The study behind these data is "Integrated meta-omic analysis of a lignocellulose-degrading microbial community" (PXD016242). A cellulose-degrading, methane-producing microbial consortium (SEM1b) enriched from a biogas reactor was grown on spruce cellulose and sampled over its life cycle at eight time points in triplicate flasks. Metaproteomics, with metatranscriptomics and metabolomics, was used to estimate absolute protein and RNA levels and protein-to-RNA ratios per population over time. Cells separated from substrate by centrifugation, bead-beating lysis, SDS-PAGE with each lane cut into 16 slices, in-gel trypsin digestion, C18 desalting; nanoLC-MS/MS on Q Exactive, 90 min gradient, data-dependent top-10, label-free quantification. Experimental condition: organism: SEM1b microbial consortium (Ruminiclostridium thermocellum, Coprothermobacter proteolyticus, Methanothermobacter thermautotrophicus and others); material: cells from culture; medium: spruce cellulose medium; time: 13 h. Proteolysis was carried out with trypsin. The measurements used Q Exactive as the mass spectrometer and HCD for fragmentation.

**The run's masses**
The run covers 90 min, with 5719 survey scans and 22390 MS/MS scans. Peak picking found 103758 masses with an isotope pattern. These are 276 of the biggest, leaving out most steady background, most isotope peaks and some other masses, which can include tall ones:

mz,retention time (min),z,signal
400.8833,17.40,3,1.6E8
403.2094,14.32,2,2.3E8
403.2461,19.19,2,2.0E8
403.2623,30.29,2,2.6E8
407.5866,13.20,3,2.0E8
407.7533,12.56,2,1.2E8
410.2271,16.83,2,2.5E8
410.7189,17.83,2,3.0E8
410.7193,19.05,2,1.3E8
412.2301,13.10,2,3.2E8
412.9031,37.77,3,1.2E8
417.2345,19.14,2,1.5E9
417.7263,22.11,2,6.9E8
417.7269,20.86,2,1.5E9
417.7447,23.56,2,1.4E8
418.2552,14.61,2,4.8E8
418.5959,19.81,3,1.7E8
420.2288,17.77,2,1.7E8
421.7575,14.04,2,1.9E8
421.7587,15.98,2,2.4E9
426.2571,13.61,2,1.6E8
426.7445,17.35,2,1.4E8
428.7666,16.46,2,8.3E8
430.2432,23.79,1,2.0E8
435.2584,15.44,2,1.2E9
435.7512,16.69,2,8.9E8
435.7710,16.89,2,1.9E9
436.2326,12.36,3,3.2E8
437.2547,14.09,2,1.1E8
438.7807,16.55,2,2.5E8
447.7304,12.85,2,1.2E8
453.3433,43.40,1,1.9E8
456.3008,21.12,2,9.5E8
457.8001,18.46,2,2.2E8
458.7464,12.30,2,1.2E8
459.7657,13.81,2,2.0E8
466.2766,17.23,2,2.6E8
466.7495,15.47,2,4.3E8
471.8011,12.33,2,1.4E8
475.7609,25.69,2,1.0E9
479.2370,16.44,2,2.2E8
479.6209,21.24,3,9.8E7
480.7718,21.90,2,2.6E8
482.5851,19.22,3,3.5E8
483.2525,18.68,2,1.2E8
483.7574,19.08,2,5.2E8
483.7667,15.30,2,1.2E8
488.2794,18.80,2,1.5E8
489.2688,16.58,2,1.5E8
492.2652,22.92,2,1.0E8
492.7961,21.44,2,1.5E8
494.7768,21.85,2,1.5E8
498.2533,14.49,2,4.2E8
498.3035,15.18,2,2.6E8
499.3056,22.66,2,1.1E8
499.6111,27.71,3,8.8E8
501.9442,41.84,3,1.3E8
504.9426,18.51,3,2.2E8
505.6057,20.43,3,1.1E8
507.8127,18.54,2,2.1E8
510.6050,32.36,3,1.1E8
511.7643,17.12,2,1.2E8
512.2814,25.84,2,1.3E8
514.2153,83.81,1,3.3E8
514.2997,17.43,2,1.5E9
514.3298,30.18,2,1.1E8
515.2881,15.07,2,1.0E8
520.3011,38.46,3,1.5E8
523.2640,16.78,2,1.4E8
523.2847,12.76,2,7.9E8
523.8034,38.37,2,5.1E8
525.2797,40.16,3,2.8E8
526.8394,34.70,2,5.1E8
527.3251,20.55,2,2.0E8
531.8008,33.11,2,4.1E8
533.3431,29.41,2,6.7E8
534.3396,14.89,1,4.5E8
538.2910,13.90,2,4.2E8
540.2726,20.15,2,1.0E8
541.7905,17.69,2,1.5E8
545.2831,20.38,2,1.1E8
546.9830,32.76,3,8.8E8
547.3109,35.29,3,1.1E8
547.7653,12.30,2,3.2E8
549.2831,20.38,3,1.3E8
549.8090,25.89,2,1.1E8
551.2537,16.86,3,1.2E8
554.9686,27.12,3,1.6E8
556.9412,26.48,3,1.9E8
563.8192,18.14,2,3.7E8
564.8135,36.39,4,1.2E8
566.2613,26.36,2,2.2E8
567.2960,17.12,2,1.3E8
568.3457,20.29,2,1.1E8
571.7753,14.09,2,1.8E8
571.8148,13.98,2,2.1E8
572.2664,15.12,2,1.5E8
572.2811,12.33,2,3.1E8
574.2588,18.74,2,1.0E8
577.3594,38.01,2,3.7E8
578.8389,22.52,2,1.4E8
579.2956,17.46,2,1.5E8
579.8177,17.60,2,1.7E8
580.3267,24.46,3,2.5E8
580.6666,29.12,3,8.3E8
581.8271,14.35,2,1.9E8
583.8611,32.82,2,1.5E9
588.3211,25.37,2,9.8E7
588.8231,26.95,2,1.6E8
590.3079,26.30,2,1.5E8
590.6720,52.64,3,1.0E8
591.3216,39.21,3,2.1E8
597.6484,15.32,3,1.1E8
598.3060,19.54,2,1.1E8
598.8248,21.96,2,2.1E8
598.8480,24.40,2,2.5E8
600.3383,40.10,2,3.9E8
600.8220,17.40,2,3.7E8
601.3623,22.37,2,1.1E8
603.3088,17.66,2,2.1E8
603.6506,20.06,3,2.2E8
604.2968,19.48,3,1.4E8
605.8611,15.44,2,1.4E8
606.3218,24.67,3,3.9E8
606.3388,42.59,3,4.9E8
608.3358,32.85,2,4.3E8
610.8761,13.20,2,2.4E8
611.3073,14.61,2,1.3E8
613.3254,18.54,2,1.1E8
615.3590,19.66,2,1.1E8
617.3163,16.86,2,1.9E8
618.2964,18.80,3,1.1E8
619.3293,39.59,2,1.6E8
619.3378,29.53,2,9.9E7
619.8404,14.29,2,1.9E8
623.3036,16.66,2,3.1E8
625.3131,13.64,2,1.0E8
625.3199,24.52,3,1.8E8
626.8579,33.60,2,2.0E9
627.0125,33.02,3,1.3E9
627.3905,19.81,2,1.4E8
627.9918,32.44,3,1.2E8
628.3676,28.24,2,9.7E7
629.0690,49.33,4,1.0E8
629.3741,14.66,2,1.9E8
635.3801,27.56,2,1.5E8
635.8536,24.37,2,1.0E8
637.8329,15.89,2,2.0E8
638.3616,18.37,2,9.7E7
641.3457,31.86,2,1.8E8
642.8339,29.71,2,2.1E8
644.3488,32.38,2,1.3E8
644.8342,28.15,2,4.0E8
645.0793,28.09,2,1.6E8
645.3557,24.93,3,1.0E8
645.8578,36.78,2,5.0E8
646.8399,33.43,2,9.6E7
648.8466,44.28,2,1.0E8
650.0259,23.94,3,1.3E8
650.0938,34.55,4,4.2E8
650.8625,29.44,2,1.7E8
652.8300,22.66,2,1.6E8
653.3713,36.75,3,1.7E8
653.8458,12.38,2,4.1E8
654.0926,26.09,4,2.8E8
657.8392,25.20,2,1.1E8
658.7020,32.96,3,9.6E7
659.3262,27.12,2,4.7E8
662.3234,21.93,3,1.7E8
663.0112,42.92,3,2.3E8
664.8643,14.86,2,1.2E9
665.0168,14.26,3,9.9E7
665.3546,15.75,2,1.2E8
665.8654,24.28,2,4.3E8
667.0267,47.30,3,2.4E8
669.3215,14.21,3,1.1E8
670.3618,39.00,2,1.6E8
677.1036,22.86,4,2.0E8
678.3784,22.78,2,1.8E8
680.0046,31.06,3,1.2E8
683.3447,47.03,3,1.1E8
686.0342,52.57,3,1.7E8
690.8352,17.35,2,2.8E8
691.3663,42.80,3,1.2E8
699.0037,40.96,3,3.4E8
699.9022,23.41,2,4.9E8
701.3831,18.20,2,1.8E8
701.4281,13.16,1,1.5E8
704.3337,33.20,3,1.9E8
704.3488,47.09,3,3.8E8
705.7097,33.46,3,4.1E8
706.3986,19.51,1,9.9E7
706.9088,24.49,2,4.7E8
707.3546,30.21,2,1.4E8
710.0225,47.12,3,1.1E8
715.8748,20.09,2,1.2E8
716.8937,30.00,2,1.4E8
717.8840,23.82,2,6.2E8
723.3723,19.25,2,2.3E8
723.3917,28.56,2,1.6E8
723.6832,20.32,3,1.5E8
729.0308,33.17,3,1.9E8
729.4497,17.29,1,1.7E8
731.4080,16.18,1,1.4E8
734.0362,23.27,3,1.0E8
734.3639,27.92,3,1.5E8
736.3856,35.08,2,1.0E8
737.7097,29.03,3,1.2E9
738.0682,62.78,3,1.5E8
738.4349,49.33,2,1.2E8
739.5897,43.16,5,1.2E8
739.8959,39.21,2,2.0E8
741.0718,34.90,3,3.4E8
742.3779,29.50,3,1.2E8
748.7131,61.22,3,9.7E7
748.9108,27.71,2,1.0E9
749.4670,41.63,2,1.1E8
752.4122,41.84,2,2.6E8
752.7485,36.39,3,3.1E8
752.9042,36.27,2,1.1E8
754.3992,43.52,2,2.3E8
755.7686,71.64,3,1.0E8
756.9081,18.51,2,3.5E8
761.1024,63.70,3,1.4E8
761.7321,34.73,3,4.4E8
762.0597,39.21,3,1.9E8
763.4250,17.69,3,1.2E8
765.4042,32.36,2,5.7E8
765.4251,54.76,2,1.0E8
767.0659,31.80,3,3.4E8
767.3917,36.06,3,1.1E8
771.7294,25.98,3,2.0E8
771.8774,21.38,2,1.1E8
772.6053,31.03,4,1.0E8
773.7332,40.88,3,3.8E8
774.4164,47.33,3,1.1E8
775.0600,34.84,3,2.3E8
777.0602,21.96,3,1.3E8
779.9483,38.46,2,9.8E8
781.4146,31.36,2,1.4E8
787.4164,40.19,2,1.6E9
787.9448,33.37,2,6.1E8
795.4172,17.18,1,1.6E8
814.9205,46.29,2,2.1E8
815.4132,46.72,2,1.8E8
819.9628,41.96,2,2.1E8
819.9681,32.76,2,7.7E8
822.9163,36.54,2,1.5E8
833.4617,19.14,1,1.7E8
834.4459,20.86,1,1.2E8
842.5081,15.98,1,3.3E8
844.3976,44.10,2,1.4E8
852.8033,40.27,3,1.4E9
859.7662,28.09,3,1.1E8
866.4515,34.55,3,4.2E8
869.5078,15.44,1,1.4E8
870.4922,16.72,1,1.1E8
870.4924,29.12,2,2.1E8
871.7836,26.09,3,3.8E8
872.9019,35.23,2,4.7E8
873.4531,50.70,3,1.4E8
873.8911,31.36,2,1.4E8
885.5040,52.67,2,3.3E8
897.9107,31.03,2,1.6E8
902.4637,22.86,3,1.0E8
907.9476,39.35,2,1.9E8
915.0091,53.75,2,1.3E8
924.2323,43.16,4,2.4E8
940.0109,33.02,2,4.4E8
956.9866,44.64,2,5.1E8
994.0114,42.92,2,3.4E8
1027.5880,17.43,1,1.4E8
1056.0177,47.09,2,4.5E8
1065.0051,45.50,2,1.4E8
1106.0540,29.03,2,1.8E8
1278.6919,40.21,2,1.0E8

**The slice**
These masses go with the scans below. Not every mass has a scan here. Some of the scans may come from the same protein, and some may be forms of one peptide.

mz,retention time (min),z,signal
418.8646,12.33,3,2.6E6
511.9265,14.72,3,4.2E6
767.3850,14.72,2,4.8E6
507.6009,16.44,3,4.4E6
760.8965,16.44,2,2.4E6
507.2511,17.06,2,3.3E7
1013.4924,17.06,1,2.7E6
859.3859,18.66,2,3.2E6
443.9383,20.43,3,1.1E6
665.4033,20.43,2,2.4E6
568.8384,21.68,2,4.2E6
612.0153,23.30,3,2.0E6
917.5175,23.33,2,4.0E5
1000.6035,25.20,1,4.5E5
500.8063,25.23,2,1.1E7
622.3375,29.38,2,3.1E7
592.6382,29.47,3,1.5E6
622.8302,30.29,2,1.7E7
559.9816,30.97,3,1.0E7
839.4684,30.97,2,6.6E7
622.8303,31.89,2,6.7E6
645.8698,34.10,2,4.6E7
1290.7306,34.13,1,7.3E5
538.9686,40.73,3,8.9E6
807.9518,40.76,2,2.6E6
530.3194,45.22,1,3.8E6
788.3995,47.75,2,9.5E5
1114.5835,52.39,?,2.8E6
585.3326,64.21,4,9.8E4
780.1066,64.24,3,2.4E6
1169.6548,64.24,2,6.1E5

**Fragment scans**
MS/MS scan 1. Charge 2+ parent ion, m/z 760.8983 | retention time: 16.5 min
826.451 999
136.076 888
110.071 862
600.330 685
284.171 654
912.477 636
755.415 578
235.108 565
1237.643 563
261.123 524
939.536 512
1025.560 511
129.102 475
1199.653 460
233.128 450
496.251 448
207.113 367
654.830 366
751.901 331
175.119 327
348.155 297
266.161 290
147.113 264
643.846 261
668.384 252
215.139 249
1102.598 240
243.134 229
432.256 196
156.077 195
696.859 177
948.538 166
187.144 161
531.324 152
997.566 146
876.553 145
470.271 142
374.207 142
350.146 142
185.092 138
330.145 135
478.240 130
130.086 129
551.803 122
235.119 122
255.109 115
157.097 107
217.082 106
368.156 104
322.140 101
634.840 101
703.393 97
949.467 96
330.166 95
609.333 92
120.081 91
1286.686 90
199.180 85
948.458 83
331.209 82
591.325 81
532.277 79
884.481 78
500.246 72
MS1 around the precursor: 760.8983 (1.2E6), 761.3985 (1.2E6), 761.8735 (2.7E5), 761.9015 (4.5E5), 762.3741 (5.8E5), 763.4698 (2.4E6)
Match: YASPYIASHVTGVR (firm)
Identified fragments: 175.119 (y1), 331.209 (y3), 432.256 (y4), 531.324 (y5), 668.384 (y6), 755.415 (y7), 826.451 (y8), 939.536 (y9), 470.271 (y9^2+), 1102.598 (y10), 551.803 (y10^2+), 1199.653 (y11), 600.330 (y11^2+), 1286.686 (y12), 643.846 (y12^2+), 235.108 (b2), 322.140 (b3), 591.325 (y11-H2O^2+), 634.840 (y12-H2O^2+), 207.113 (a2), 129.102 (internal GV-CO), 157.097 (internal GV), 185.092 (internal SP), 233.128 (internal PY-CO), 261.123 (internal PY), 330.145 (internal SPY-H2O), 348.155 (internal SPY), 374.207 (internal PYI), 532.277 (internal PYIAS), 110.071 (immonium H), 136.076 (immonium Y)

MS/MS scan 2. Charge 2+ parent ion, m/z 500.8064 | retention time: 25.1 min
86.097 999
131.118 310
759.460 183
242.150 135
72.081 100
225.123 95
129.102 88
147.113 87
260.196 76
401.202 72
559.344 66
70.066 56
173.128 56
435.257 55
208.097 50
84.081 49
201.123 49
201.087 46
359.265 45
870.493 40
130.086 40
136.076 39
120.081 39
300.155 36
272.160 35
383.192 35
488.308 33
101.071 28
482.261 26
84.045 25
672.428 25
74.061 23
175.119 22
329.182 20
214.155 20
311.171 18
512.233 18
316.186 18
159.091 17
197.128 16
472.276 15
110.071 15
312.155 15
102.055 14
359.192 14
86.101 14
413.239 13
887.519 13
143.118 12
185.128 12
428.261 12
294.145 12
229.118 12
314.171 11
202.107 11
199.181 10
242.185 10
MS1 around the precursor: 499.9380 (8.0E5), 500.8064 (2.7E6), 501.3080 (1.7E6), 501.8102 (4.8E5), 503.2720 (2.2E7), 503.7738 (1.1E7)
Match: LQSLAEVLK (firm)
Identified fragments: 147.113 (y1), 260.196 (y2), 359.265 (y3), 488.308 (y4), 559.344 (y5), 672.428 (y6), 759.460 (y7), 887.519 (y8), 242.150 (b2), 329.182 (b3), 129.102 (y1-H2O), 130.086 (y1-NH3), 242.185 (y2-H2O), 870.493 (y8-NH3), 435.257 (y8-H2O^2+), 225.123 (b2-NH3), 311.171 (b3-H2O), 312.155 (b3-NH3), 214.155 (a2), 173.128 (internal SL-CO), 185.128 (internal LA), 201.087 (internal AE), 201.123 (internal SL), 229.118 (internal EV), 272.160 (internal SLA), 300.155 (internal AEV), 314.171 (internal LAE), 401.202 (internal SLAE), 413.239 (internal LAEV), 72.081 (immonium V), 84.045 (immonium E-H2O), 84.081 (immonium K-NH3), 86.097 (immonium L/I), 101.071 (immonium Q), 102.055 (immonium E)

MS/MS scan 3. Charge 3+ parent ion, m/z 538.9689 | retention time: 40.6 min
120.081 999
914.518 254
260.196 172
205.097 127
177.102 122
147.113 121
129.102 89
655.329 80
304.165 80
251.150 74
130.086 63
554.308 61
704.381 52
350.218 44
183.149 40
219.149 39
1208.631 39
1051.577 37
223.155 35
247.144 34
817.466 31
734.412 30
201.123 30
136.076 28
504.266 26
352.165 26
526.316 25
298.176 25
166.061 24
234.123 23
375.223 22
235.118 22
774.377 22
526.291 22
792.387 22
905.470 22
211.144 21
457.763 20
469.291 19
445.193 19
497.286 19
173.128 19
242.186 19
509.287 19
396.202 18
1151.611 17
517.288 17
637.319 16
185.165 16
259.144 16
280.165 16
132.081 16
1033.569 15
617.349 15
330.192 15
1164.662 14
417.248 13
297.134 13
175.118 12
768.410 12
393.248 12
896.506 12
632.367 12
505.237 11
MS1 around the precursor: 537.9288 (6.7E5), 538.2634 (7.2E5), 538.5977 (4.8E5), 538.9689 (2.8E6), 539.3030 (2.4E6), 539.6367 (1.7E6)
Match: FGFVLHPLSIEDIK (firm)
Identified fragments: 147.113 (y1), 260.196 (y2), 375.223 (y3), 504.266 (y4), 617.349 (y5), 704.381 (y6), 817.466 (y7), 914.518 (y8), 457.763 (y8^2+), 1051.577 (y9), 526.291 (y9^2+), 1164.662 (y10), 632.367 (y11^2+), 734.412 (y13^2+), 205.097 (b2), 352.165 (b3), 129.102 (y1-H2O), 130.086 (y1-NH3), 242.186 (y2-H2O), 896.506 (y8-H2O), 1033.569 (y9-H2O), 517.288 (y9-H2O^2+), 177.102 (a2), 173.128 (internal LS-CO), 183.149 (internal PL-CO), 201.123 (internal LS), 211.144 (internal PL), 219.149 (internal FV-CO), 223.155 (internal LH-CO), 235.118 (internal HP), 247.144 (internal FV), 251.150 (internal LH), 280.165 (internal PLS-H2O), 298.176 (internal PLS), 304.165 (internal GFV), 350.218 (internal VLH), 417.248 (internal GFVL), 445.193 (internal SIED), 497.286 (internal FVLH), 655.329 (internal PLSIED), 120.081 (immonium F)

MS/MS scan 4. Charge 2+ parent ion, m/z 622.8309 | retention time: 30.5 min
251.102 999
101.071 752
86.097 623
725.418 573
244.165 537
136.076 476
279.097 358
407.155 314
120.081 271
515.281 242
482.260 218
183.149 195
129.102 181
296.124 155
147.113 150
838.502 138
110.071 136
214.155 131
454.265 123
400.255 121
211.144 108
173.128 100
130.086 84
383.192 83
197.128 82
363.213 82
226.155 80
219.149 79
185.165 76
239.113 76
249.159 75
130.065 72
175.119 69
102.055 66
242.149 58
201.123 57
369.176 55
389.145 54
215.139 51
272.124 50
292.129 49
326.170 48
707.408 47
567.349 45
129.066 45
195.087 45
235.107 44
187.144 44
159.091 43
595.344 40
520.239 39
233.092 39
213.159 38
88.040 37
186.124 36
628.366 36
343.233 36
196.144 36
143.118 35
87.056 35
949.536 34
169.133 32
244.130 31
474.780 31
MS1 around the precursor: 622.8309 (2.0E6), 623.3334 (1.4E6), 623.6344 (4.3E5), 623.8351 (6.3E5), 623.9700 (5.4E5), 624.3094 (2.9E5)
Match: DYQLPIN[Deamidated]GVPK (firm)
Identified fragments: 147.113 (y1), 244.165 (y2), 343.233 (y3), 400.255 (y4), 515.281 (y5), 628.366 (y6), 725.418 (y7), 363.213 (y7^2+), 838.502 (y8), 279.097 (b2), 407.155 (b3), 520.239 (b4), 129.102 (y1-H2O), 130.086 (y1-NH3), 226.155 (y2-H2O), 949.536 (y9-NH3), 389.145 (b3-H2O), 88.040 (a1), 251.102 (a2), 169.133 (internal VP-CO), 183.149 (internal LP-CO), 197.128 (internal VP), 211.144 (internal LP), 214.155 (internal QL-CO), 242.149 (internal QL), 272.124 (internal N[Deamidated]GV), 292.129 (internal YQ), 326.170 (internal PIN[Deamidated]), 369.176 (internal N[Deamidated]GVP), 383.192 (internal PIN[Deamidated]G), 482.260 (internal PIN[Deamidated]GV), 86.097 (immonium L/I), 101.071 (immonium Q), 136.076 (immonium Y)

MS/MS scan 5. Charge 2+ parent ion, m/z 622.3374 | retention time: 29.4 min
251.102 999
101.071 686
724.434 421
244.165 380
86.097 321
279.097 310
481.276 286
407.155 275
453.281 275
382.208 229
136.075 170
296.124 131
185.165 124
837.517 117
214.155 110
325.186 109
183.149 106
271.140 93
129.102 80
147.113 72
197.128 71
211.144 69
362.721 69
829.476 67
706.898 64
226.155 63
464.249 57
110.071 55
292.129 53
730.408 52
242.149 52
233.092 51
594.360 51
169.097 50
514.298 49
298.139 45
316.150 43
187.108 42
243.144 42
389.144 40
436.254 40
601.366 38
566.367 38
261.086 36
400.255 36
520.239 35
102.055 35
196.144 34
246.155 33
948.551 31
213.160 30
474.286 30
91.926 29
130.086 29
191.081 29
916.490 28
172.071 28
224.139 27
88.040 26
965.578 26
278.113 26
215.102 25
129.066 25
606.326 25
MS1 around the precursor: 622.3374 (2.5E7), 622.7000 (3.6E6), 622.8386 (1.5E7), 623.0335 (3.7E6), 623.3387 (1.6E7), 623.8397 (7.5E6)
Relative to scan 4, this peptide measures about 0.99 Da lighter. The peaks in common include scan 4's b2, b3, b4, y1, y2 and y4. Moved by the same mass, divided by the ion's charge: that scan's y5 to 514.298, y7 to 724.434, y7^2+ to 362.721, y8 to 837.517.
Match: DYQLPINGVPK (firm)
Identified fragments: 147.113 (y1), 244.165 (y2), 400.255 (y4), 514.298 (y5), 724.434 (y7), 362.721 (y7^2+), 837.517 (y8), 965.578 (y9), 279.097 (b2), 407.155 (b3), 520.239 (b4), 129.102 (y1-H2O), 130.086 (y1-NH3), 226.155 (y2-H2O), 948.551 (y9-NH3), 261.086 (b2-H2O), 389.144 (b3-H2O), 88.040 (a1), 251.102 (a2), 172.071 (internal NG), 183.149 (internal LP-CO), 197.128 (internal VP), 211.144 (internal LP), 214.155 (internal QL-CO), 242.149 (internal QL), 271.140 (internal NGV), 292.129 (internal YQ), 325.186 (internal PIN), 382.208 (internal PING), 481.276 (internal PINGV), 86.097 (immonium L/I), 101.071 (immonium Q), 136.075 (immonium Y)

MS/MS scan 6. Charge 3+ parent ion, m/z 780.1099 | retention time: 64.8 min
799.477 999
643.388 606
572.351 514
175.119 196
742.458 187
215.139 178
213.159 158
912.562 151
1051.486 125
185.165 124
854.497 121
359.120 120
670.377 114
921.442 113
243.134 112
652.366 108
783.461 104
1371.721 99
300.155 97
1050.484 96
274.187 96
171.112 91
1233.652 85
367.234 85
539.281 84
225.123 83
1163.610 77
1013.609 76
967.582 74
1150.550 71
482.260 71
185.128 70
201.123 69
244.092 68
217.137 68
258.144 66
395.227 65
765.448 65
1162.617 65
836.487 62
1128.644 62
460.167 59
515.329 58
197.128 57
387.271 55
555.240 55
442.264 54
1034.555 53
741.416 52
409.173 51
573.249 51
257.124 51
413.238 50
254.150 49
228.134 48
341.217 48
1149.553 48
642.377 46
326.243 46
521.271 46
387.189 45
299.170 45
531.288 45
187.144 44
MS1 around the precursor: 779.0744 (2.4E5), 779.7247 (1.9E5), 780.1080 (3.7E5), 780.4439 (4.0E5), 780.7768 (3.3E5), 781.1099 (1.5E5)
Match: ELGLSGLIAIGGEDTLGVAGQLVR (good)
Identified fragments: 175.119 (y1), 274.187 (y2), 387.271 (y3), 515.329 (y4), 572.351 (y5), 643.388 (y6), 742.458 (y7), 799.477 (y8), 912.562 (y9), 1013.609 (y10), 1128.644 (y11), 1371.721 (y14), 243.134 (b2), 300.155 (b3), 413.238 (b4), 670.377 (b7), 783.461 (b8), 854.497 (b9), 967.582 (b10), 225.123 (b2-H2O), 395.227 (b4-H2O), 482.260 (b5-H2O), 539.281 (b6-H2O), 652.366 (b7-H2O), 765.448 (b8-H2O), 836.487 (b9-H2O), 215.139 (a2), 642.377 (a7), 171.112 (internal LG), 185.128 (internal IA), 185.165 (internal LV-CO), 201.123 (internal LS), 213.159 (internal LV), 228.134 (internal IGG), 244.092 (internal GGE), 257.124 (internal AGQ), 258.144 (internal GLS), 299.170 (internal GQL), 341.217 (internal QLV), 359.120 (internal GGED), 387.189 (internal DTLG)

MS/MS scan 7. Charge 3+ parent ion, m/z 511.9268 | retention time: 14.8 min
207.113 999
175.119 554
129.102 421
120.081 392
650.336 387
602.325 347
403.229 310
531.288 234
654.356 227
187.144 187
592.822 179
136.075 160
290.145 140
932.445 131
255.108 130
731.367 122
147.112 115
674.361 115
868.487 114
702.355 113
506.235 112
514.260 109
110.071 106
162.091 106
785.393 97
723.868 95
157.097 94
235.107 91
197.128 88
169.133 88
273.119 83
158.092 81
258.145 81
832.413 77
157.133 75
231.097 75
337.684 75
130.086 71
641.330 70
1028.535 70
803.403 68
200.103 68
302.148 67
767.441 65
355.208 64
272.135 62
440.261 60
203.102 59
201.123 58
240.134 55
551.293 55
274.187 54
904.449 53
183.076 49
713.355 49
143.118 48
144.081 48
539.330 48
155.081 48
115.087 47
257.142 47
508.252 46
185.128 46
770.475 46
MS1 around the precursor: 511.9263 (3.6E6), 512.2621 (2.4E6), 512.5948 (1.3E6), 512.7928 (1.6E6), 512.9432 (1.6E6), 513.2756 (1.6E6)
Match: SFDRPVTEAQLDR (firm)
Identified fragments: 175.119 (y1), 290.145 (y2), 403.229 (y3), 531.288 (y4), 602.325 (y5), 731.367 (y6), 832.413 (y7), 1028.535 (y9), 592.822 (y10^2+), 650.336 (y11^2+), 723.868 (y12^2+), 235.107 (b2), 506.235 (b4), 302.148 (b5^2+), 702.355 (b6), 803.403 (b7), 932.445 (b8), 158.092 (y1-NH3), 272.135 (y2-H2O), 273.119 (y2-NH3), 514.260 (y4-NH3), 257.142 (y4-H2O^2+), 713.355 (y6-H2O), 641.330 (y11-H2O^2+), 785.393 (b7-H2O), 207.113 (a2), 674.361 (a6), 904.449 (a8), 169.133 (internal PV-CO), 197.128 (internal PV), 200.103 (internal AQ), 201.123 (internal VT), 203.102 (internal TE-CO), 231.097 (internal TE), 120.081 (immonium F)

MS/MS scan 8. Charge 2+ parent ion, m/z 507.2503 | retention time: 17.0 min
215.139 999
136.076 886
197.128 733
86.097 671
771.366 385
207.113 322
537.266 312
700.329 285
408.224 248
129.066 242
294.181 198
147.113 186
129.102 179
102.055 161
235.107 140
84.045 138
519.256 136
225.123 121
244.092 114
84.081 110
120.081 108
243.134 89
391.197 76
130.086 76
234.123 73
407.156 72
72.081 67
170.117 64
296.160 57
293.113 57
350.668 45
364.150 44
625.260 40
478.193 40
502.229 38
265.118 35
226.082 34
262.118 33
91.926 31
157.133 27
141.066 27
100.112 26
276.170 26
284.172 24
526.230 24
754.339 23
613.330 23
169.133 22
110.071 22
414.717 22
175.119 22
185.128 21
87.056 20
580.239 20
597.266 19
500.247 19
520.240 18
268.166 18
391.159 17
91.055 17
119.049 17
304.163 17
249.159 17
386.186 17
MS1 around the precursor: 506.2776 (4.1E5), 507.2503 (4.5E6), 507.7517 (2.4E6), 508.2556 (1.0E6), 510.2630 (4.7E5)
Match: EIAYENFK (firm)
Identified fragments: 147.113 (y1), 294.181 (y2), 408.224 (y3), 537.266 (y4), 700.329 (y5), 350.668 (y5^2+), 771.366 (y6), 386.186 (y6^2+), 243.134 (b2), 129.102 (y1-H2O), 130.086 (y1-NH3), 276.170 (y2-H2O), 391.197 (y3-NH3), 519.256 (y4-H2O), 520.240 (y4-NH3), 754.339 (y6-NH3), 225.123 (b2-H2O), 296.160 (b3-H2O), 102.055 (a1), 215.139 (a2), 157.133 (internal IA-CO), 185.128 (internal IA), 207.113 (internal AY-CO), 226.082 (internal EN-H2O), 234.123 (internal NF-CO), 235.107 (internal AY), 244.092 (internal EN), 262.118 (internal NF), 265.118 (internal YE-CO), 293.113 (internal YE), 364.150 (internal AYE), 391.159 (internal ENF), 407.156 (internal YEN), 478.193 (internal AYEN), 84.045 (immonium E-H2O), 84.081 (immonium K-NH3), 86.097 (immonium L/I), 87.056 (immonium N), 120.081 (immonium F), 136.076 (immonium Y)

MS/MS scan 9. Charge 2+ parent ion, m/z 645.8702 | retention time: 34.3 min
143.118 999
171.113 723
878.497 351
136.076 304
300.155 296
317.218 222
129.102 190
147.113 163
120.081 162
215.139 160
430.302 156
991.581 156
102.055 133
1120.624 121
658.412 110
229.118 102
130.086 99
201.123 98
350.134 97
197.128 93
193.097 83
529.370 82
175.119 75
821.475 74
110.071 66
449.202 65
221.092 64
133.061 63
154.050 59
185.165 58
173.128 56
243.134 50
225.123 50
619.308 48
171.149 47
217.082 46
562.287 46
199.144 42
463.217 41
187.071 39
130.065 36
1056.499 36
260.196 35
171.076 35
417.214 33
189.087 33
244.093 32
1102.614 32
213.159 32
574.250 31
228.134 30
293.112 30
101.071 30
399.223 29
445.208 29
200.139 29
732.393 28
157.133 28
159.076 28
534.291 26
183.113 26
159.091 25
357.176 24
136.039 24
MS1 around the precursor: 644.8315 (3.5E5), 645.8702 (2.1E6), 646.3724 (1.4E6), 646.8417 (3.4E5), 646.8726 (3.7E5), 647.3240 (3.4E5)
Match: AVELGYEVIGIK (firm)
Identified fragments: 147.113 (y1), 260.196 (y2), 317.218 (y3), 430.302 (y4), 529.370 (y5), 658.412 (y6), 821.475 (y7), 878.497 (y8), 991.581 (y9), 1120.624 (y10), 171.113 (b2), 300.155 (b3), 129.102 (y1-H2O), 130.086 (y1-NH3), 1102.614 (y10-H2O), 143.118 (a2), 185.165 (internal VI-CO), 193.097 (internal GY-CO), 201.123 (internal VE-CO), 213.159 (internal VI), 215.139 (internal EL-CO), 221.092 (internal GY), 225.123 (internal EL-H2O), 229.118 (internal VE), 243.134 (internal EL), 293.112 (internal YE), 350.134 (internal GYE), 399.223 (internal VELG), 449.202 (internal GYEV), 463.217 (internal ELGY), 102.055 (immonium E), 136.076 (immonium Y)

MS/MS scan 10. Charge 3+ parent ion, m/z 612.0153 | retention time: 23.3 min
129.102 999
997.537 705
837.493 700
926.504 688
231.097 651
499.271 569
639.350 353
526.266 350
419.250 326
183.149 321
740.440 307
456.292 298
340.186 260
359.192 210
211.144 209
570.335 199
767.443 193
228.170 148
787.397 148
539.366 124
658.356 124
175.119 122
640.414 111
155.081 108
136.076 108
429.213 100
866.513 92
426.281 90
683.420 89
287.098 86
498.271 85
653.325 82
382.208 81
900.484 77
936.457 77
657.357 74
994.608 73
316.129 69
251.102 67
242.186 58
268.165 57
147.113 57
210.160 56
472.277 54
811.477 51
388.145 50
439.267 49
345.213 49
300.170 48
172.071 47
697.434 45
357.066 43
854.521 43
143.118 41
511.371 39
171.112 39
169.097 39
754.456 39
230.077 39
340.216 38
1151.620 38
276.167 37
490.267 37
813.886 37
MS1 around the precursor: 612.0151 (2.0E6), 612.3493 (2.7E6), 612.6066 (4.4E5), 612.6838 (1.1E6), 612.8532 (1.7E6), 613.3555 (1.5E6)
Match: RLGVLTGGGDAPGLNPAIR (firm)
Identified fragments: 175.119 (y1), 456.292 (y4), 570.335 (y5), 683.420 (y6), 740.440 (y7), 837.493 (y8), 419.250 (y8^2+), 426.281 (b4), 539.366 (b5), 640.414 (b6), 697.434 (b7), 754.456 (b8), 811.477 (b9), 926.504 (b10), 997.537 (b11), 499.271 (b11^2+), 1151.620 (b13), 439.267 (y4-NH3), 340.216 (b7-H2O^2+), 490.267 (b11-H2O^2+), 511.371 (a5), 143.118 (internal LG-CO), 155.081 (internal PG), 169.097 (internal AP), 171.112 (internal LG), 172.071 (internal GGG), 230.077 (internal GGD), 268.165 (internal PGL), 287.098 (internal GGGD), 382.208 (internal PGLN)

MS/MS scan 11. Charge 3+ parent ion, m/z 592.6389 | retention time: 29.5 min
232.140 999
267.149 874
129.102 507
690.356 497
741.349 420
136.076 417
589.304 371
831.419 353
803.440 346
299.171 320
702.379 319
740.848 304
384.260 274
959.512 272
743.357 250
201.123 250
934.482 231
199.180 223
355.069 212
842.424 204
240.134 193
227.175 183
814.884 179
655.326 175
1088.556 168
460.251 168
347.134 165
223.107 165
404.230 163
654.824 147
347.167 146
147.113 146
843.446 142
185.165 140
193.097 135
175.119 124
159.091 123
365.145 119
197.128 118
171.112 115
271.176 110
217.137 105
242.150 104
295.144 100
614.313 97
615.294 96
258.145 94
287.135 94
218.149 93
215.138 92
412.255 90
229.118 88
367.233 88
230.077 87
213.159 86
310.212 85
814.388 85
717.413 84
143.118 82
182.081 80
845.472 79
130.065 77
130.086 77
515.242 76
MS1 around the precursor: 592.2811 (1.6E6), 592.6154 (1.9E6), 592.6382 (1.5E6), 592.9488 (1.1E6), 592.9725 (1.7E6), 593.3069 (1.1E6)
Match: DLKEEQVMLTGQWAK (firm)
Identified fragments: 147.113 (y1), 218.149 (y2), 404.230 (y3), 589.304 (y5), 690.356 (y6), 803.440 (y7), 934.482 (y8), 229.118 (b2), 615.294 (b5), 743.357 (b6), 842.424 (b7), 129.102 (y1-H2O), 130.086 (y1-NH3), 201.123 (a2), 287.135 (internal TGQ), 515.242 (internal KEEQ), 159.091 (immonium W)

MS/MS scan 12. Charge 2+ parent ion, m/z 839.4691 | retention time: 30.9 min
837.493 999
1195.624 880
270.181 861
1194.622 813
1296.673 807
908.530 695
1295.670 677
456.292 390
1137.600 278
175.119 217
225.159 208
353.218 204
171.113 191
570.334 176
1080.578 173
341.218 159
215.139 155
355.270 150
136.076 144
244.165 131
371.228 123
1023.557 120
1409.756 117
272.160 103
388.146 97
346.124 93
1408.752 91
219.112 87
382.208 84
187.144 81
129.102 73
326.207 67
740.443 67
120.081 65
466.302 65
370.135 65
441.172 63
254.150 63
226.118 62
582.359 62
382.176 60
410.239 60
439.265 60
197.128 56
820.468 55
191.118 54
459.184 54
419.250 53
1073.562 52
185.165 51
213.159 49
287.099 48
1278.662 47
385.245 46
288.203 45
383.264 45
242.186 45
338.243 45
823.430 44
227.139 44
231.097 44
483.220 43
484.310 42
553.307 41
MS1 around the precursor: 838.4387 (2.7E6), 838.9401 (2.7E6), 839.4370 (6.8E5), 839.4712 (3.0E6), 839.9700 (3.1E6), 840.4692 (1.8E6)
Compared with scan 10, this peptide measures about 156.10 Da lighter. The peaks in common include scan 10's y1, y4, y5, y7 and y8. Moved by the same mass: that scan's b4 to 270.181 (b3 here), b5 to 383.264 (b4 here), b6 to 484.310 (b5 here).
Match: LGVLTGGGDAPGLNPAIR (firm)
Identified fragments: 175.119 (y1), 288.203 (y2), 456.292 (y4), 570.334 (y5), 740.443 (y7), 837.493 (y8), 908.530 (y9), 1023.557 (y10), 1080.578 (y11), 1137.600 (y12), 1194.622 (y13), 1295.670 (y14), 1408.752 (y15), 171.113 (b2), 270.181 (b3), 383.264 (b4), 484.310 (b5), 439.265 (y4-NH3), 553.307 (y5-NH3), 820.468 (y8-NH3), 466.302 (b5-H2O), 823.430 (b10-H2O), 242.186 (a3), 355.270 (a4), 185.165 (internal VL-CO), 187.144 (internal LT-CO), 197.128 (internal LT-H2O), 213.159 (internal VL), 215.139 (internal LT), 226.118 (internal APG), 254.150 (internal LTG-H2O), 272.160 (internal LTG), 287.099 (internal GGGD), 371.228 (internal GVLT), 382.208 (internal PGLN), 1195.624 (y13 isotope), 1296.673 (y14 isotope), 1409.756 (y15 isotope)

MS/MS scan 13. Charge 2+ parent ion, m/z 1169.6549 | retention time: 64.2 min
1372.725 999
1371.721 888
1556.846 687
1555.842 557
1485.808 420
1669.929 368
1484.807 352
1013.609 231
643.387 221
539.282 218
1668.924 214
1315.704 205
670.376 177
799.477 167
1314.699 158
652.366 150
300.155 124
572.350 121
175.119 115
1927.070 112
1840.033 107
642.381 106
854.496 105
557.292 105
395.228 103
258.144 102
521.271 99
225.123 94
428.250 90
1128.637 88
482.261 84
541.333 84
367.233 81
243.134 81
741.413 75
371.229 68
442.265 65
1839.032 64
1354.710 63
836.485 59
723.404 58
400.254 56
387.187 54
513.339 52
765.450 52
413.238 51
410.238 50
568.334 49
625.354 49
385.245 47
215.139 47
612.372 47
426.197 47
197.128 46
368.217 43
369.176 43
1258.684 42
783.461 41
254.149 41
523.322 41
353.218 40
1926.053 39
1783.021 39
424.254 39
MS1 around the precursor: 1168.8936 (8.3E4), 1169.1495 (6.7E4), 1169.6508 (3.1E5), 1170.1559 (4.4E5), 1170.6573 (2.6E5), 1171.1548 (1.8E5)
The same neutral mass as scan 6, at another charge. Shared peaks include that scan's b9, y1, y5, y6, y8, y10, y11 and y14.
Match: ELGLSGLIAIGGEDTLGVAGQLVR (firm)
Identified fragments: 175.119 (y1), 572.350 (y5), 643.387 (y6), 799.477 (y8), 1013.609 (y10), 1128.637 (y11), 1314.699 (y13), 1371.721 (y14), 1484.807 (y15), 1555.842 (y16), 1668.924 (y17), 1839.032 (y19), 1926.053 (y20), 243.134 (b2), 300.155 (b3), 413.238 (b4), 557.292 (b6), 670.376 (b7), 783.461 (b8), 854.496 (b9), 225.123 (b2-H2O), 395.228 (b4-H2O), 482.261 (b5-H2O), 539.282 (b6-H2O), 652.366 (b7-H2O), 765.450 (b8-H2O), 836.485 (b9-H2O), 215.139 (a2), 385.245 (a4), 642.381 (a7), 258.144 (internal GLS), 371.229 (internal LGLS), 387.187 (internal DTLG), 1315.704 (y13 isotope), 1372.725 (y14 isotope), 1485.808 (y15 isotope), 1556.846 (y16 isotope), 1669.929 (y17 isotope), 1840.033 (y19 isotope)

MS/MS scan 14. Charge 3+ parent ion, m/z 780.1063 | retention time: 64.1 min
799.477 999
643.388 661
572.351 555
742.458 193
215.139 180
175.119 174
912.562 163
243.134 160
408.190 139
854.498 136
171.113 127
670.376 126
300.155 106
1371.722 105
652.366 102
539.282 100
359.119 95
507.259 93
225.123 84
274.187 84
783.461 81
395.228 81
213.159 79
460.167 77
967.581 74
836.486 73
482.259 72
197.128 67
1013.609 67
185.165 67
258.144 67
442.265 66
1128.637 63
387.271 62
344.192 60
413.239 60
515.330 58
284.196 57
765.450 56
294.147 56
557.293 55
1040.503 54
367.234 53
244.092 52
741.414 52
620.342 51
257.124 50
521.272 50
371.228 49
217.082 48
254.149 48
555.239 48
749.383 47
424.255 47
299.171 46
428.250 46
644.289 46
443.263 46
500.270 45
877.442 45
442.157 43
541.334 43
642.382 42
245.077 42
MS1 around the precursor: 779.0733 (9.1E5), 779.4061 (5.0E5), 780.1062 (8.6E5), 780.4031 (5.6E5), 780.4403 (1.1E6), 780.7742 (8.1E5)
The same neutral mass as scan 13, at another charge and at about the same time. Shared peaks include that scan's b9, y1, y5, y6, y8, y10, y11 and y14.
Match: ELGLSGLIAIGGEDTLGVAGQLVR (firm)
Identified fragments: 175.119 (y1), 274.187 (y2), 387.271 (y3), 515.330 (y4), 572.351 (y5), 643.388 (y6), 742.458 (y7), 799.477 (y8), 912.562 (y9), 1013.609 (y10), 1128.637 (y11), 1371.722 (y14), 243.134 (b2), 300.155 (b3), 413.239 (b4), 500.270 (b5), 557.293 (b6), 670.376 (b7), 783.461 (b8), 854.498 (b9), 967.581 (b10), 620.342 (y12-H2O^2+), 225.123 (b2-H2O), 395.228 (b4-H2O), 482.259 (b5-H2O), 539.282 (b6-H2O), 652.366 (b7-H2O), 765.450 (b8-H2O), 836.486 (b9-H2O), 215.139 (a2), 642.382 (a7), 171.113 (internal LG), 185.165 (internal LV-CO), 213.159 (internal LV), 217.082 (internal DT), 244.092 (internal GGE), 245.077 (internal ED), 257.124 (internal AGQ), 258.144 (internal GLS), 284.196 (internal LGL), 299.171 (internal GQL), 359.119 (internal GGED), 371.228 (internal LGLS)

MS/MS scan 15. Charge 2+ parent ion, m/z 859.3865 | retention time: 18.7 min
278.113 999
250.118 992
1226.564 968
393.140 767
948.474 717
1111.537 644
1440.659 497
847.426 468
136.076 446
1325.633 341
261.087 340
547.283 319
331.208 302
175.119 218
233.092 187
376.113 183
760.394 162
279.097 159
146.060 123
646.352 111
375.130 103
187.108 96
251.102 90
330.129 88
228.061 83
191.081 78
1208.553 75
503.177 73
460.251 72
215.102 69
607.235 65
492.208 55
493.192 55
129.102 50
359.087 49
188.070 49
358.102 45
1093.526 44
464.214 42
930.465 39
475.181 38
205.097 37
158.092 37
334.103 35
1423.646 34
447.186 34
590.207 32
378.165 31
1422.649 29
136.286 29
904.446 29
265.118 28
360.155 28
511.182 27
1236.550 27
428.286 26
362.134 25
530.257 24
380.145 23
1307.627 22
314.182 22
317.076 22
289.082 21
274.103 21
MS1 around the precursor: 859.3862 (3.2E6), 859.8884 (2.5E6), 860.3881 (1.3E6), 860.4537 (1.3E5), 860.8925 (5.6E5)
Match: NYDVDYTSNVSEGVR (firm)
Identified fragments: 175.119 (y1), 331.208 (y3), 460.251 (y4), 547.283 (y5), 646.352 (y6), 760.394 (y7), 847.426 (y8), 948.474 (y9), 1111.537 (y10), 1226.564 (y11), 1325.633 (y12), 1440.659 (y13), 278.113 (b2), 393.140 (b3), 492.208 (b4), 607.235 (b5), 158.092 (y1-NH3), 314.182 (y3-NH3), 530.257 (y5-NH3), 930.465 (y9-H2O), 1093.526 (y10-H2O), 1208.553 (y11-H2O), 1307.627 (y12-H2O), 1422.649 (y13-H2O), 261.087 (b2-NH3), 375.130 (b3-H2O), 376.113 (b3-NH3), 475.181 (b4-NH3), 590.207 (b5-NH3), 250.118 (a2), 464.214 (a4), 187.108 (internal VS), 215.102 (internal DV), 251.102 (internal YD-CO), 265.118 (internal YT), 274.103 (internal SEG), 279.097 (internal YD), 330.129 (internal DVD), 362.134 (internal DYT-H2O), 378.165 (internal YDV), 380.145 (internal DYT), 493.192 (internal YDVD), 136.076 (immonium Y), 1423.646 (y13-H2O isotope)

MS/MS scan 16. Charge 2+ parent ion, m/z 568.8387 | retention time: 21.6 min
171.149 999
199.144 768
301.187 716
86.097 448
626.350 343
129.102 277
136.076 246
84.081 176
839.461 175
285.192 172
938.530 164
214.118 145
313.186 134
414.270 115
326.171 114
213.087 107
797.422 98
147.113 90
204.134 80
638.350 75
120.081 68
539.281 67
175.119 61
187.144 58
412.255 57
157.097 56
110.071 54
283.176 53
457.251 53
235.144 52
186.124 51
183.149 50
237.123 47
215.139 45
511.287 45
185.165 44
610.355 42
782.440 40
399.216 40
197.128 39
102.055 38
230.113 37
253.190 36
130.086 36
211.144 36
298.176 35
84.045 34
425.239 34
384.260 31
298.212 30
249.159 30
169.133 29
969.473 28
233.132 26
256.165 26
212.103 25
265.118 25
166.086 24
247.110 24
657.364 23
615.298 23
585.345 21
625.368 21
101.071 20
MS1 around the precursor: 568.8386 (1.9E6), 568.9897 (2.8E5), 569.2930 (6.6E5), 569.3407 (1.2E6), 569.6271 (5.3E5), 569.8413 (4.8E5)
Match: not identified

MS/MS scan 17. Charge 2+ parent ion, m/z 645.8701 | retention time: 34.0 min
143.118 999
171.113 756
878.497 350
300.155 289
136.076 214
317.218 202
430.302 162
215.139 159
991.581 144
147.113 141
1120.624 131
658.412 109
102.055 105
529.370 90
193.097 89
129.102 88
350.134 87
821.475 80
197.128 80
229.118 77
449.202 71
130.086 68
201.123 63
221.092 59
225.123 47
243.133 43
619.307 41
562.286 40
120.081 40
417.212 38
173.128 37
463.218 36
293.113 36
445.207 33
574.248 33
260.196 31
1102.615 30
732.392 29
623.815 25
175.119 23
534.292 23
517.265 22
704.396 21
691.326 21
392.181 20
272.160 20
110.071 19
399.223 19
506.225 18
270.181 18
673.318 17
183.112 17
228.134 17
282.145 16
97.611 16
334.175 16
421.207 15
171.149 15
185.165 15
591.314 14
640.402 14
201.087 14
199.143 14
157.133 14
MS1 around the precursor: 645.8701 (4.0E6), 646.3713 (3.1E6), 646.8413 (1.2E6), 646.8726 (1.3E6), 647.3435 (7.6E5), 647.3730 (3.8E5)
The same precursor as scan 9 and at about the same time. Recurring here: scan 9's y3, y4, y5, y6, y7, y8, y9 and y10.
Match: AVELGYEVIGIK (firm)
Identified fragments: 147.113 (y1), 260.196 (y2), 317.218 (y3), 430.302 (y4), 529.370 (y5), 658.412 (y6), 821.475 (y7), 878.497 (y8), 991.581 (y9), 1120.624 (y10), 171.113 (b2), 300.155 (b3), 129.102 (y1-H2O), 130.086 (y1-NH3), 640.402 (y6-H2O), 1102.615 (y10-H2O), 282.145 (b3-H2O), 143.118 (a2), 272.160 (a3), 193.097 (internal GY-CO), 201.123 (internal VE-CO), 215.139 (internal EL-CO), 221.092 (internal GY), 225.123 (internal EL-H2O), 229.118 (internal VE), 243.133 (internal EL), 270.181 (internal VIG), 293.113 (internal YE), 334.175 (internal LGY), 350.134 (internal GYE), 392.181 (internal YEV), 399.223 (internal VELG), 449.202 (internal GYEV), 463.218 (internal ELGY), 102.055 (immonium E), 136.076 (immonium Y)

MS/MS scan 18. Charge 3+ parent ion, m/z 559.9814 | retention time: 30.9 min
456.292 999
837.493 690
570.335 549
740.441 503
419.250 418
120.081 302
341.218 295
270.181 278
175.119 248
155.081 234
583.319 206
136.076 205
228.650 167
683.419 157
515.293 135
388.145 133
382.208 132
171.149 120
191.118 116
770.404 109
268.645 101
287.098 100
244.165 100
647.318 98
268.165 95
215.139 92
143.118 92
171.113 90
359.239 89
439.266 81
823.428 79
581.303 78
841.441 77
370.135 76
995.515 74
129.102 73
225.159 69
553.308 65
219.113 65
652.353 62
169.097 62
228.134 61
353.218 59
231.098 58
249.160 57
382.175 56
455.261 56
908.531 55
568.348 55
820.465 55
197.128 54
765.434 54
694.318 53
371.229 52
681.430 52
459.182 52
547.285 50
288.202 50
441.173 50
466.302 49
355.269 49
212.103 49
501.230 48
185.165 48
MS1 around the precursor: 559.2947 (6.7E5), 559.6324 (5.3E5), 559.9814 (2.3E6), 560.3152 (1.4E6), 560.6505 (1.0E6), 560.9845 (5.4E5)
The same neutral mass as scan 12, in a different charge state and at about the same time. The peaks in common include scan 12's b3, y1, y2, y4, y5, y7, y8 and y9.
Match: LGVLTGGGDAPGLNPAIR (firm)
Identified fragments: 175.119 (y1), 288.202 (y2), 359.239 (y3), 456.292 (y4), 228.650 (y4^2+), 570.335 (y5), 683.419 (y6), 740.441 (y7), 837.493 (y8), 419.250 (y8^2+), 908.531 (y9), 171.113 (b2), 270.181 (b3), 770.404 (b9), 841.441 (b10), 995.515 (b12), 439.266 (y4-NH3), 553.308 (y5-NH3), 820.465 (y8-NH3), 466.302 (b5-H2O), 823.428 (b10-H2O), 143.118 (a2), 155.081 (internal PG), 169.097 (internal AP), 197.128 (internal LT-H2O), 212.103 (internal NP), 215.139 (internal LT), 228.134 (internal LN), 268.165 (internal PGL), 287.098 (internal GGGD), 371.229 (internal GVLT), 382.208 (internal PGLN)

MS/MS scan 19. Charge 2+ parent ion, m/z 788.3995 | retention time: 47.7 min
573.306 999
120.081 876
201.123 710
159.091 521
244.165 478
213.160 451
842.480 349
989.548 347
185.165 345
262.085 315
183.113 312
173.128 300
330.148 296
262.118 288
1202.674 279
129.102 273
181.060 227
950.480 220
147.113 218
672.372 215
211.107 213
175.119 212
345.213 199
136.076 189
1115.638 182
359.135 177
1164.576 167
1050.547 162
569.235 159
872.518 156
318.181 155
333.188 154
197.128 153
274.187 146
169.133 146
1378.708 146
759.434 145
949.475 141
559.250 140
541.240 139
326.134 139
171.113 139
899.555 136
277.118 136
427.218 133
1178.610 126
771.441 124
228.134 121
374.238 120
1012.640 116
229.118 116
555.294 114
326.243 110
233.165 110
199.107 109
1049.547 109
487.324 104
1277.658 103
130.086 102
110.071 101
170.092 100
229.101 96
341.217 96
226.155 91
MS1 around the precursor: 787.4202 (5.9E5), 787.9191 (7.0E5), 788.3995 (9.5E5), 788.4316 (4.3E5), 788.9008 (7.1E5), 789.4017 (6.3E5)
Match: EVDGWFAVVPMTPK (firm)
Identified fragments: 147.113 (y1), 244.165 (y2), 345.213 (y3), 573.306 (y5), 672.372 (y6), 771.441 (y7), 842.480 (y8), 989.548 (y9), 229.118 (b2), 129.102 (y1-H2O), 130.086 (y1-NH3), 226.155 (y2-H2O), 555.294 (y5-H2O), 211.107 (b2-H2O), 326.134 (b3-H2O), 569.235 (b5-H2O), 201.123 (a2), 169.133 (internal VP-CO), 171.113 (internal AV), 197.128 (internal VP), 199.107 (internal TP), 229.101 (internal PM), 318.181 (internal FAV), 330.148 (internal PMT), 359.135 (internal DGW), 120.081 (immonium F), 159.091 (immonium W)

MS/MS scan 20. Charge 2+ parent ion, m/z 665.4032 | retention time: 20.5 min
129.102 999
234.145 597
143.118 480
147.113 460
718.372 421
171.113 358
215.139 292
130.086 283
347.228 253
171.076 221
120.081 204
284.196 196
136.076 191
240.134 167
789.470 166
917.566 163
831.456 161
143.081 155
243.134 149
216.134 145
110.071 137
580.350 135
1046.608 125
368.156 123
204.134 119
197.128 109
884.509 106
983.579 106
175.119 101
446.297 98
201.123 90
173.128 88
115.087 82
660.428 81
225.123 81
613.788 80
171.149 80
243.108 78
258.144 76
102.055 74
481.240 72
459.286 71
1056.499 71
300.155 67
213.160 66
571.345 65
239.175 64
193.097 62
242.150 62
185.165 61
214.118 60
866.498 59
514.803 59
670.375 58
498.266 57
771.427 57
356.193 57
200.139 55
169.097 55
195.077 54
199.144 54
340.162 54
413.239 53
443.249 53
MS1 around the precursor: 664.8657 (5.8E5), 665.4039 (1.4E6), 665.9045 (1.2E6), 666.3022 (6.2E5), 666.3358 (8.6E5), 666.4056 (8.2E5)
Match: GLLEKETIVLSK (firm)
Identified fragments: 147.113 (y1), 234.145 (y2), 347.228 (y3), 446.297 (y4), 660.428 (y6), 789.470 (y7), 917.566 (y8), 459.286 (y8^2+), 1046.608 (y9), 580.350 (y10^2+), 171.113 (b2), 284.196 (b3), 413.239 (b4), 670.375 (b6), 771.427 (b7), 884.509 (b8), 983.579 (b9), 129.102 (y1-H2O), 130.086 (y1-NH3), 216.134 (y2-H2O), 514.803 (y9-H2O^2+), 571.345 (y10-H2O^2+), 866.498 (b8-H2O), 143.118 (a2), 173.128 (internal LS-CO), 185.165 (internal IV-CO), 197.128 (internal TI-H2O), 201.123 (internal LS), 213.160 (internal IV), 215.139 (internal TI), 225.123 (internal LE-H2O), 240.134 (internal EK-H2O), 243.134 (internal LE), 258.144 (internal EK), 443.249 (internal ETIV), 102.055 (immonium E)

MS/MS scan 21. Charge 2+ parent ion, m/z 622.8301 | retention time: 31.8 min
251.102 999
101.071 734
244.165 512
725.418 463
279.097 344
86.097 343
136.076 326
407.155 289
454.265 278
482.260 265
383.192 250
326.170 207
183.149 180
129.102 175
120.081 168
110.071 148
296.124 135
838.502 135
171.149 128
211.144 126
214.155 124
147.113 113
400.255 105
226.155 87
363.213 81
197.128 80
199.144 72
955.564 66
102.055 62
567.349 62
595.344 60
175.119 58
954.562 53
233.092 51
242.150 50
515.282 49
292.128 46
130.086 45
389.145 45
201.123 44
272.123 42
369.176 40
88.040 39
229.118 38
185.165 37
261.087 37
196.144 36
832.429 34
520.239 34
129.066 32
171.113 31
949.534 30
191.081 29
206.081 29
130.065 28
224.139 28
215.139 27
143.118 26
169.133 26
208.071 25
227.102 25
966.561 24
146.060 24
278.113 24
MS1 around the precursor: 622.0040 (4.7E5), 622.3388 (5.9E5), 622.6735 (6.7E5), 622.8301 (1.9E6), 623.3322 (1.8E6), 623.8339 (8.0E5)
The same precursor as scan 4. Shared peaks include that scan's b4, y1, y2, y4, y5, y7, y7^2+ and y8.
Match: DYQLPIN[Deamidated]GVPK (firm)
Identified fragments: 147.113 (y1), 244.165 (y2), 400.255 (y4), 515.282 (y5), 725.418 (y7), 363.213 (y7^2+), 838.502 (y8), 966.561 (y9), 279.097 (b2), 407.155 (b3), 520.239 (b4), 129.102 (y1-H2O), 130.086 (y1-NH3), 226.155 (y2-H2O), 949.534 (y9-NH3), 261.087 (b2-H2O), 389.145 (b3-H2O), 88.040 (a1), 251.102 (a2), 169.133 (internal VP-CO), 183.149 (internal LP-CO), 197.128 (internal VP), 201.123 (internal IN[Deamidated]-CO), 211.144 (internal LP), 214.155 (internal QL-CO), 229.118 (internal IN[Deamidated]), 242.150 (internal QL), 272.123 (internal N[Deamidated]GV), 292.128 (internal YQ), 326.170 (internal PIN[Deamidated]), 369.176 (internal N[Deamidated]GVP), 383.192 (internal PIN[Deamidated]G), 482.260 (internal PIN[Deamidated]GV), 86.097 (immonium L/I), 101.071 (immonium Q), 136.076 (immonium Y)

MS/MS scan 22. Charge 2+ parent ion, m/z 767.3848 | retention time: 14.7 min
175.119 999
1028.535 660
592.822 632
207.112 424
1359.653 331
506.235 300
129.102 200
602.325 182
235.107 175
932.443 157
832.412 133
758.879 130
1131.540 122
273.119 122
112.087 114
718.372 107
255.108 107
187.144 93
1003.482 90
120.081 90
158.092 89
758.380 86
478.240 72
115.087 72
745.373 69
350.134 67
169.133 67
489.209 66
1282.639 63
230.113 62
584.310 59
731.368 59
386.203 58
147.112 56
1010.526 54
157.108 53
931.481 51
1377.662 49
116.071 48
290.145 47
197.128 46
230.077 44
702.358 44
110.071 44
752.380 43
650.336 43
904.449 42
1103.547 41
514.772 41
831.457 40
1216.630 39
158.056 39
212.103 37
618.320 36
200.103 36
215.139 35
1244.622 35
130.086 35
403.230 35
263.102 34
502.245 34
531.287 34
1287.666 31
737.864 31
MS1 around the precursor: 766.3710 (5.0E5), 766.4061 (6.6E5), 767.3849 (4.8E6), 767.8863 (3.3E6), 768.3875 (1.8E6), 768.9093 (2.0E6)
The same neutral mass as scan 7, at another charge and at about the same time. Recurring here: that scan's y3, y4, y5, y6, y7, y9, y10^2+ and y11^2+.
Match: SFDRPVTEAQLDR (firm)
Identified fragments: 175.119 (y1), 290.145 (y2), 403.230 (y3), 531.287 (y4), 602.325 (y5), 731.368 (y6), 832.412 (y7), 931.481 (y8), 1028.535 (y9), 514.772 (y9^2+), 592.822 (y10^2+), 650.336 (y11^2+), 235.107 (b2), 350.134 (b3), 506.235 (b4), 702.358 (b6), 932.443 (b8), 1003.482 (b9), 502.245 (b9^2+), 1131.540 (b10), 1244.622 (b11), 1359.653 (b12), 157.108 (y1-H2O), 158.092 (y1-NH3), 273.119 (y2-NH3), 386.203 (y3-NH3), 584.310 (y5-H2O), 1010.526 (y9-H2O), 1282.639 (y11-NH3), 489.209 (b4-NH3), 207.112 (a2), 478.240 (a4), 904.449 (a8), 1103.547 (a10), 1216.630 (a11), 758.380 (parent-H2O^2+), 758.879 (parent-NH3^2+), 169.133 (internal PV-CO), 197.128 (internal PV), 200.103 (internal AQ), 263.102 (internal FD), 112.087 (immonium R-NH3), 120.081 (immonium F)

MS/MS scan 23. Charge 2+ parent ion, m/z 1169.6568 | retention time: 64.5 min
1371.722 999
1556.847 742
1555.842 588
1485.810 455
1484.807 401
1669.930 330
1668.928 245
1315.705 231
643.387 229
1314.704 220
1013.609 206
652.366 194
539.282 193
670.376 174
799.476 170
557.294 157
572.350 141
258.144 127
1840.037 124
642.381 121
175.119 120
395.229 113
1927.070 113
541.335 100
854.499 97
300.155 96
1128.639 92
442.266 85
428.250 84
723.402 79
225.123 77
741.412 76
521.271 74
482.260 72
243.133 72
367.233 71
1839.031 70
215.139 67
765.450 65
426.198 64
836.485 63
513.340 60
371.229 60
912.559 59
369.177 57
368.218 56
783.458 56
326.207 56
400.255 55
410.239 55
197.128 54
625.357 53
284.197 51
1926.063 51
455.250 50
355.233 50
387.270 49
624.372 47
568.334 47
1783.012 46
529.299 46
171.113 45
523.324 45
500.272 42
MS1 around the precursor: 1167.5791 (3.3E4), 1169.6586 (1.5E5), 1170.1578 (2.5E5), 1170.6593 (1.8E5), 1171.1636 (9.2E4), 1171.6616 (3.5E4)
Same neutral mass as scan 14, in a different charge state and at about the same time. The peaks in common include that scan's y3, y5, y6, y8, y9, y10, y11 and y14.
Match: ELGLSGLIAIGGEDTLGVAGQLVR (firm)
Identified fragments: 175.119 (y1), 387.270 (y3), 572.350 (y5), 643.387 (y6), 799.476 (y8), 912.559 (y9), 1013.609 (y10), 1128.639 (y11), 1314.704 (y13), 1371.722 (y14), 1484.807 (y15), 1555.842 (y16), 1668.928 (y17), 1839.031 (y19), 1926.063 (y20), 243.133 (b2), 300.155 (b3), 500.272 (b5), 557.294 (b6), 670.376 (b7), 783.458 (b8), 854.499 (b9), 225.123 (b2-H2O), 395.229 (b4-H2O), 482.260 (b5-H2O), 539.282 (b6-H2O), 652.366 (b7-H2O), 765.450 (b8-H2O), 836.485 (b9-H2O), 215.139 (a2), 529.299 (a6), 642.381 (a7), 171.113 (internal LG), 258.144 (internal GLS), 284.197 (internal LGL), 355.233 (internal GLIA), 371.229 (internal LGLS), 1315.705 (y13 isotope), 1485.810 (y15 isotope), 1556.847 (y16 isotope), 1669.930 (y17 isotope), 1840.037 (y19 isotope), 1927.070 (y20 isotope)

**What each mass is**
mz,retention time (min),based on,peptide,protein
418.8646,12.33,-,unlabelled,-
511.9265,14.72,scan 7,SFDRPVTEAQLDR,Shikimate / quinate 5-dehydrogenase domain protein (B5Y9H6)
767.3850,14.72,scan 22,SFDRPVTEAQLDR,Shikimate / quinate 5-dehydrogenase domain protein (B5Y9H6)
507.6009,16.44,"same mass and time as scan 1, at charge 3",YASPYIASHVTGVR,Shikimate / quinate 5-dehydrogenase domain protein (B5Y9H6)
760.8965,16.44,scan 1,YASPYIASHVTGVR,Shikimate / quinate 5-dehydrogenase domain protein (B5Y9H6)
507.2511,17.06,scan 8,EIAYENFK,6-phosphofructokinase 1 (Phosphofructokinase 1)(Phosphohexokinase 1) (ATP-PFK) (B5Y8V1)
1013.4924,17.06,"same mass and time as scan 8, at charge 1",EIAYENFK,6-phosphofructokinase 1 (Phosphofructokinase 1)(Phosphohexokinase 1) (ATP-PFK) (B5Y8V1)
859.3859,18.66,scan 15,NYDVDYTSNVSEGVR,Shikimate / quinate 5-dehydrogenase domain protein (B5Y9H6)
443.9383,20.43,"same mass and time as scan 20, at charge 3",GLLEKETIVLSK,6-phosphofructokinase 1 (Phosphofructokinase 1)(Phosphohexokinase 1) (ATP-PFK) (B5Y8V1)
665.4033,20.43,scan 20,GLLEKETIVLSK,6-phosphofructokinase 1 (Phosphofructokinase 1)(Phosphohexokinase 1) (ATP-PFK) (B5Y8V1)
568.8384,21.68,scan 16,unlabelled,-
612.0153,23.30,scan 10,RLGVLTGGGDAPGLNPAIR,6-phosphofructokinase 1 (Phosphofructokinase 1)(Phosphohexokinase 1) (ATP-PFK) (B5Y8V1)
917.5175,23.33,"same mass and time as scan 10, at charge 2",RLGVLTGGGDAPGLNPAIR,6-phosphofructokinase 1 (Phosphofructokinase 1)(Phosphohexokinase 1) (ATP-PFK) (B5Y8V1)
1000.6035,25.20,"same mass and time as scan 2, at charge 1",LQSLAEVLK,Shikimate / quinate 5-dehydrogenase domain protein (B5Y9H6)
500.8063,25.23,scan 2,LQSLAEVLK,Shikimate / quinate 5-dehydrogenase domain protein (B5Y9H6)
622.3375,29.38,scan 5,DYQLPINGVPK,6-phosphofructokinase 1 (Phosphofructokinase 1)(Phosphohexokinase 1) (ATP-PFK) (B5Y8V1)
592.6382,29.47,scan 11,DLKEEQVMLTGQWAK,Shikimate / quinate 5-dehydrogenase domain protein (B5Y9H6)
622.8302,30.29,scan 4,DYQLPIN[Deamidated]GVPK,6-phosphofructokinase 1 (Phosphofructokinase 1)(Phosphohexokinase 1) (ATP-PFK) (B5Y8V1)
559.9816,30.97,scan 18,LGVLTGGGDAPGLNPAIR,6-phosphofructokinase 1 (Phosphofructokinase 1)(Phosphohexokinase 1) (ATP-PFK) (B5Y8V1)
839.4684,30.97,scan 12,LGVLTGGGDAPGLNPAIR,6-phosphofructokinase 1 (Phosphofructokinase 1)(Phosphohexokinase 1) (ATP-PFK) (B5Y8V1)
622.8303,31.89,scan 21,DYQLPIN[Deamidated]GVPK,6-phosphofructokinase 1 (Phosphofructokinase 1)(Phosphohexokinase 1) (ATP-PFK) (B5Y8V1)
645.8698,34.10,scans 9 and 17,AVELGYEVIGIK,6-phosphofructokinase 1 (Phosphofructokinase 1)(Phosphohexokinase 1) (ATP-PFK) (B5Y8V1)
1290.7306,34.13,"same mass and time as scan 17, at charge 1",AVELGYEVIGIK,6-phosphofructokinase 1 (Phosphofructokinase 1)(Phosphohexokinase 1) (ATP-PFK) (B5Y8V1)
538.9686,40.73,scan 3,FGFVLHPLSIEDIK,Shikimate / quinate 5-dehydrogenase domain protein (B5Y9H6)
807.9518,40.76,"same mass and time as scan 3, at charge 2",FGFVLHPLSIEDIK,Shikimate / quinate 5-dehydrogenase domain protein (B5Y9H6)
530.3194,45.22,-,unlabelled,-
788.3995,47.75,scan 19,EVDGWFAVVPMTPK,Shikimate / quinate 5-dehydrogenase domain protein (B5Y9H6)
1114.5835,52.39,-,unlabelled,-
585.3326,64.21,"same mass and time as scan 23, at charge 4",ELGLSGLIAIGGEDTLGVAGQLVR,6-phosphofructokinase 1 (Phosphofructokinase 1)(Phosphohexokinase 1) (ATP-PFK) (B5Y8V1)
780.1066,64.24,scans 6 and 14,ELGLSGLIAIGGEDTLGVAGQLVR,6-phosphofructokinase 1 (Phosphofructokinase 1)(Phosphohexokinase 1) (ATP-PFK) (B5Y8V1)
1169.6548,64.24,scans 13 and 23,ELGLSGLIAIGGEDTLGVAGQLVR,6-phosphofructokinase 1 (Phosphofructokinase 1)(Phosphohexokinase 1) (ATP-PFK) (B5Y8V1)

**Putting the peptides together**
- Scans 1, 2, 3, 7, 11, 15, 19 and 22: 7 peptides of Shikimate / quinate 5-dehydrogenase domain protein (COPRO5265_1114, B5Y9H6, Coprothermobacter proteolyticus). These scans cover residues 4-17, 37-50, 56-69, 186-209, 307-321 and 332-344 of its 352 residues.
- Scans 4, 5, 6, 8, 9, 10, 12, 13, 14, 17, 18, 20, 21 and 23: 7 peptides of 6-phosphofructokinase 1 (Phosphofructokinase 1)(Phosphohexokinase 1) (ATP-PFK) (COPRO5265_0860, B5Y8V1, Coprothermobacter proteolyticus). These scans cover residues 6-24, 30-41, 46-57 and 86-128 of its 344 residues.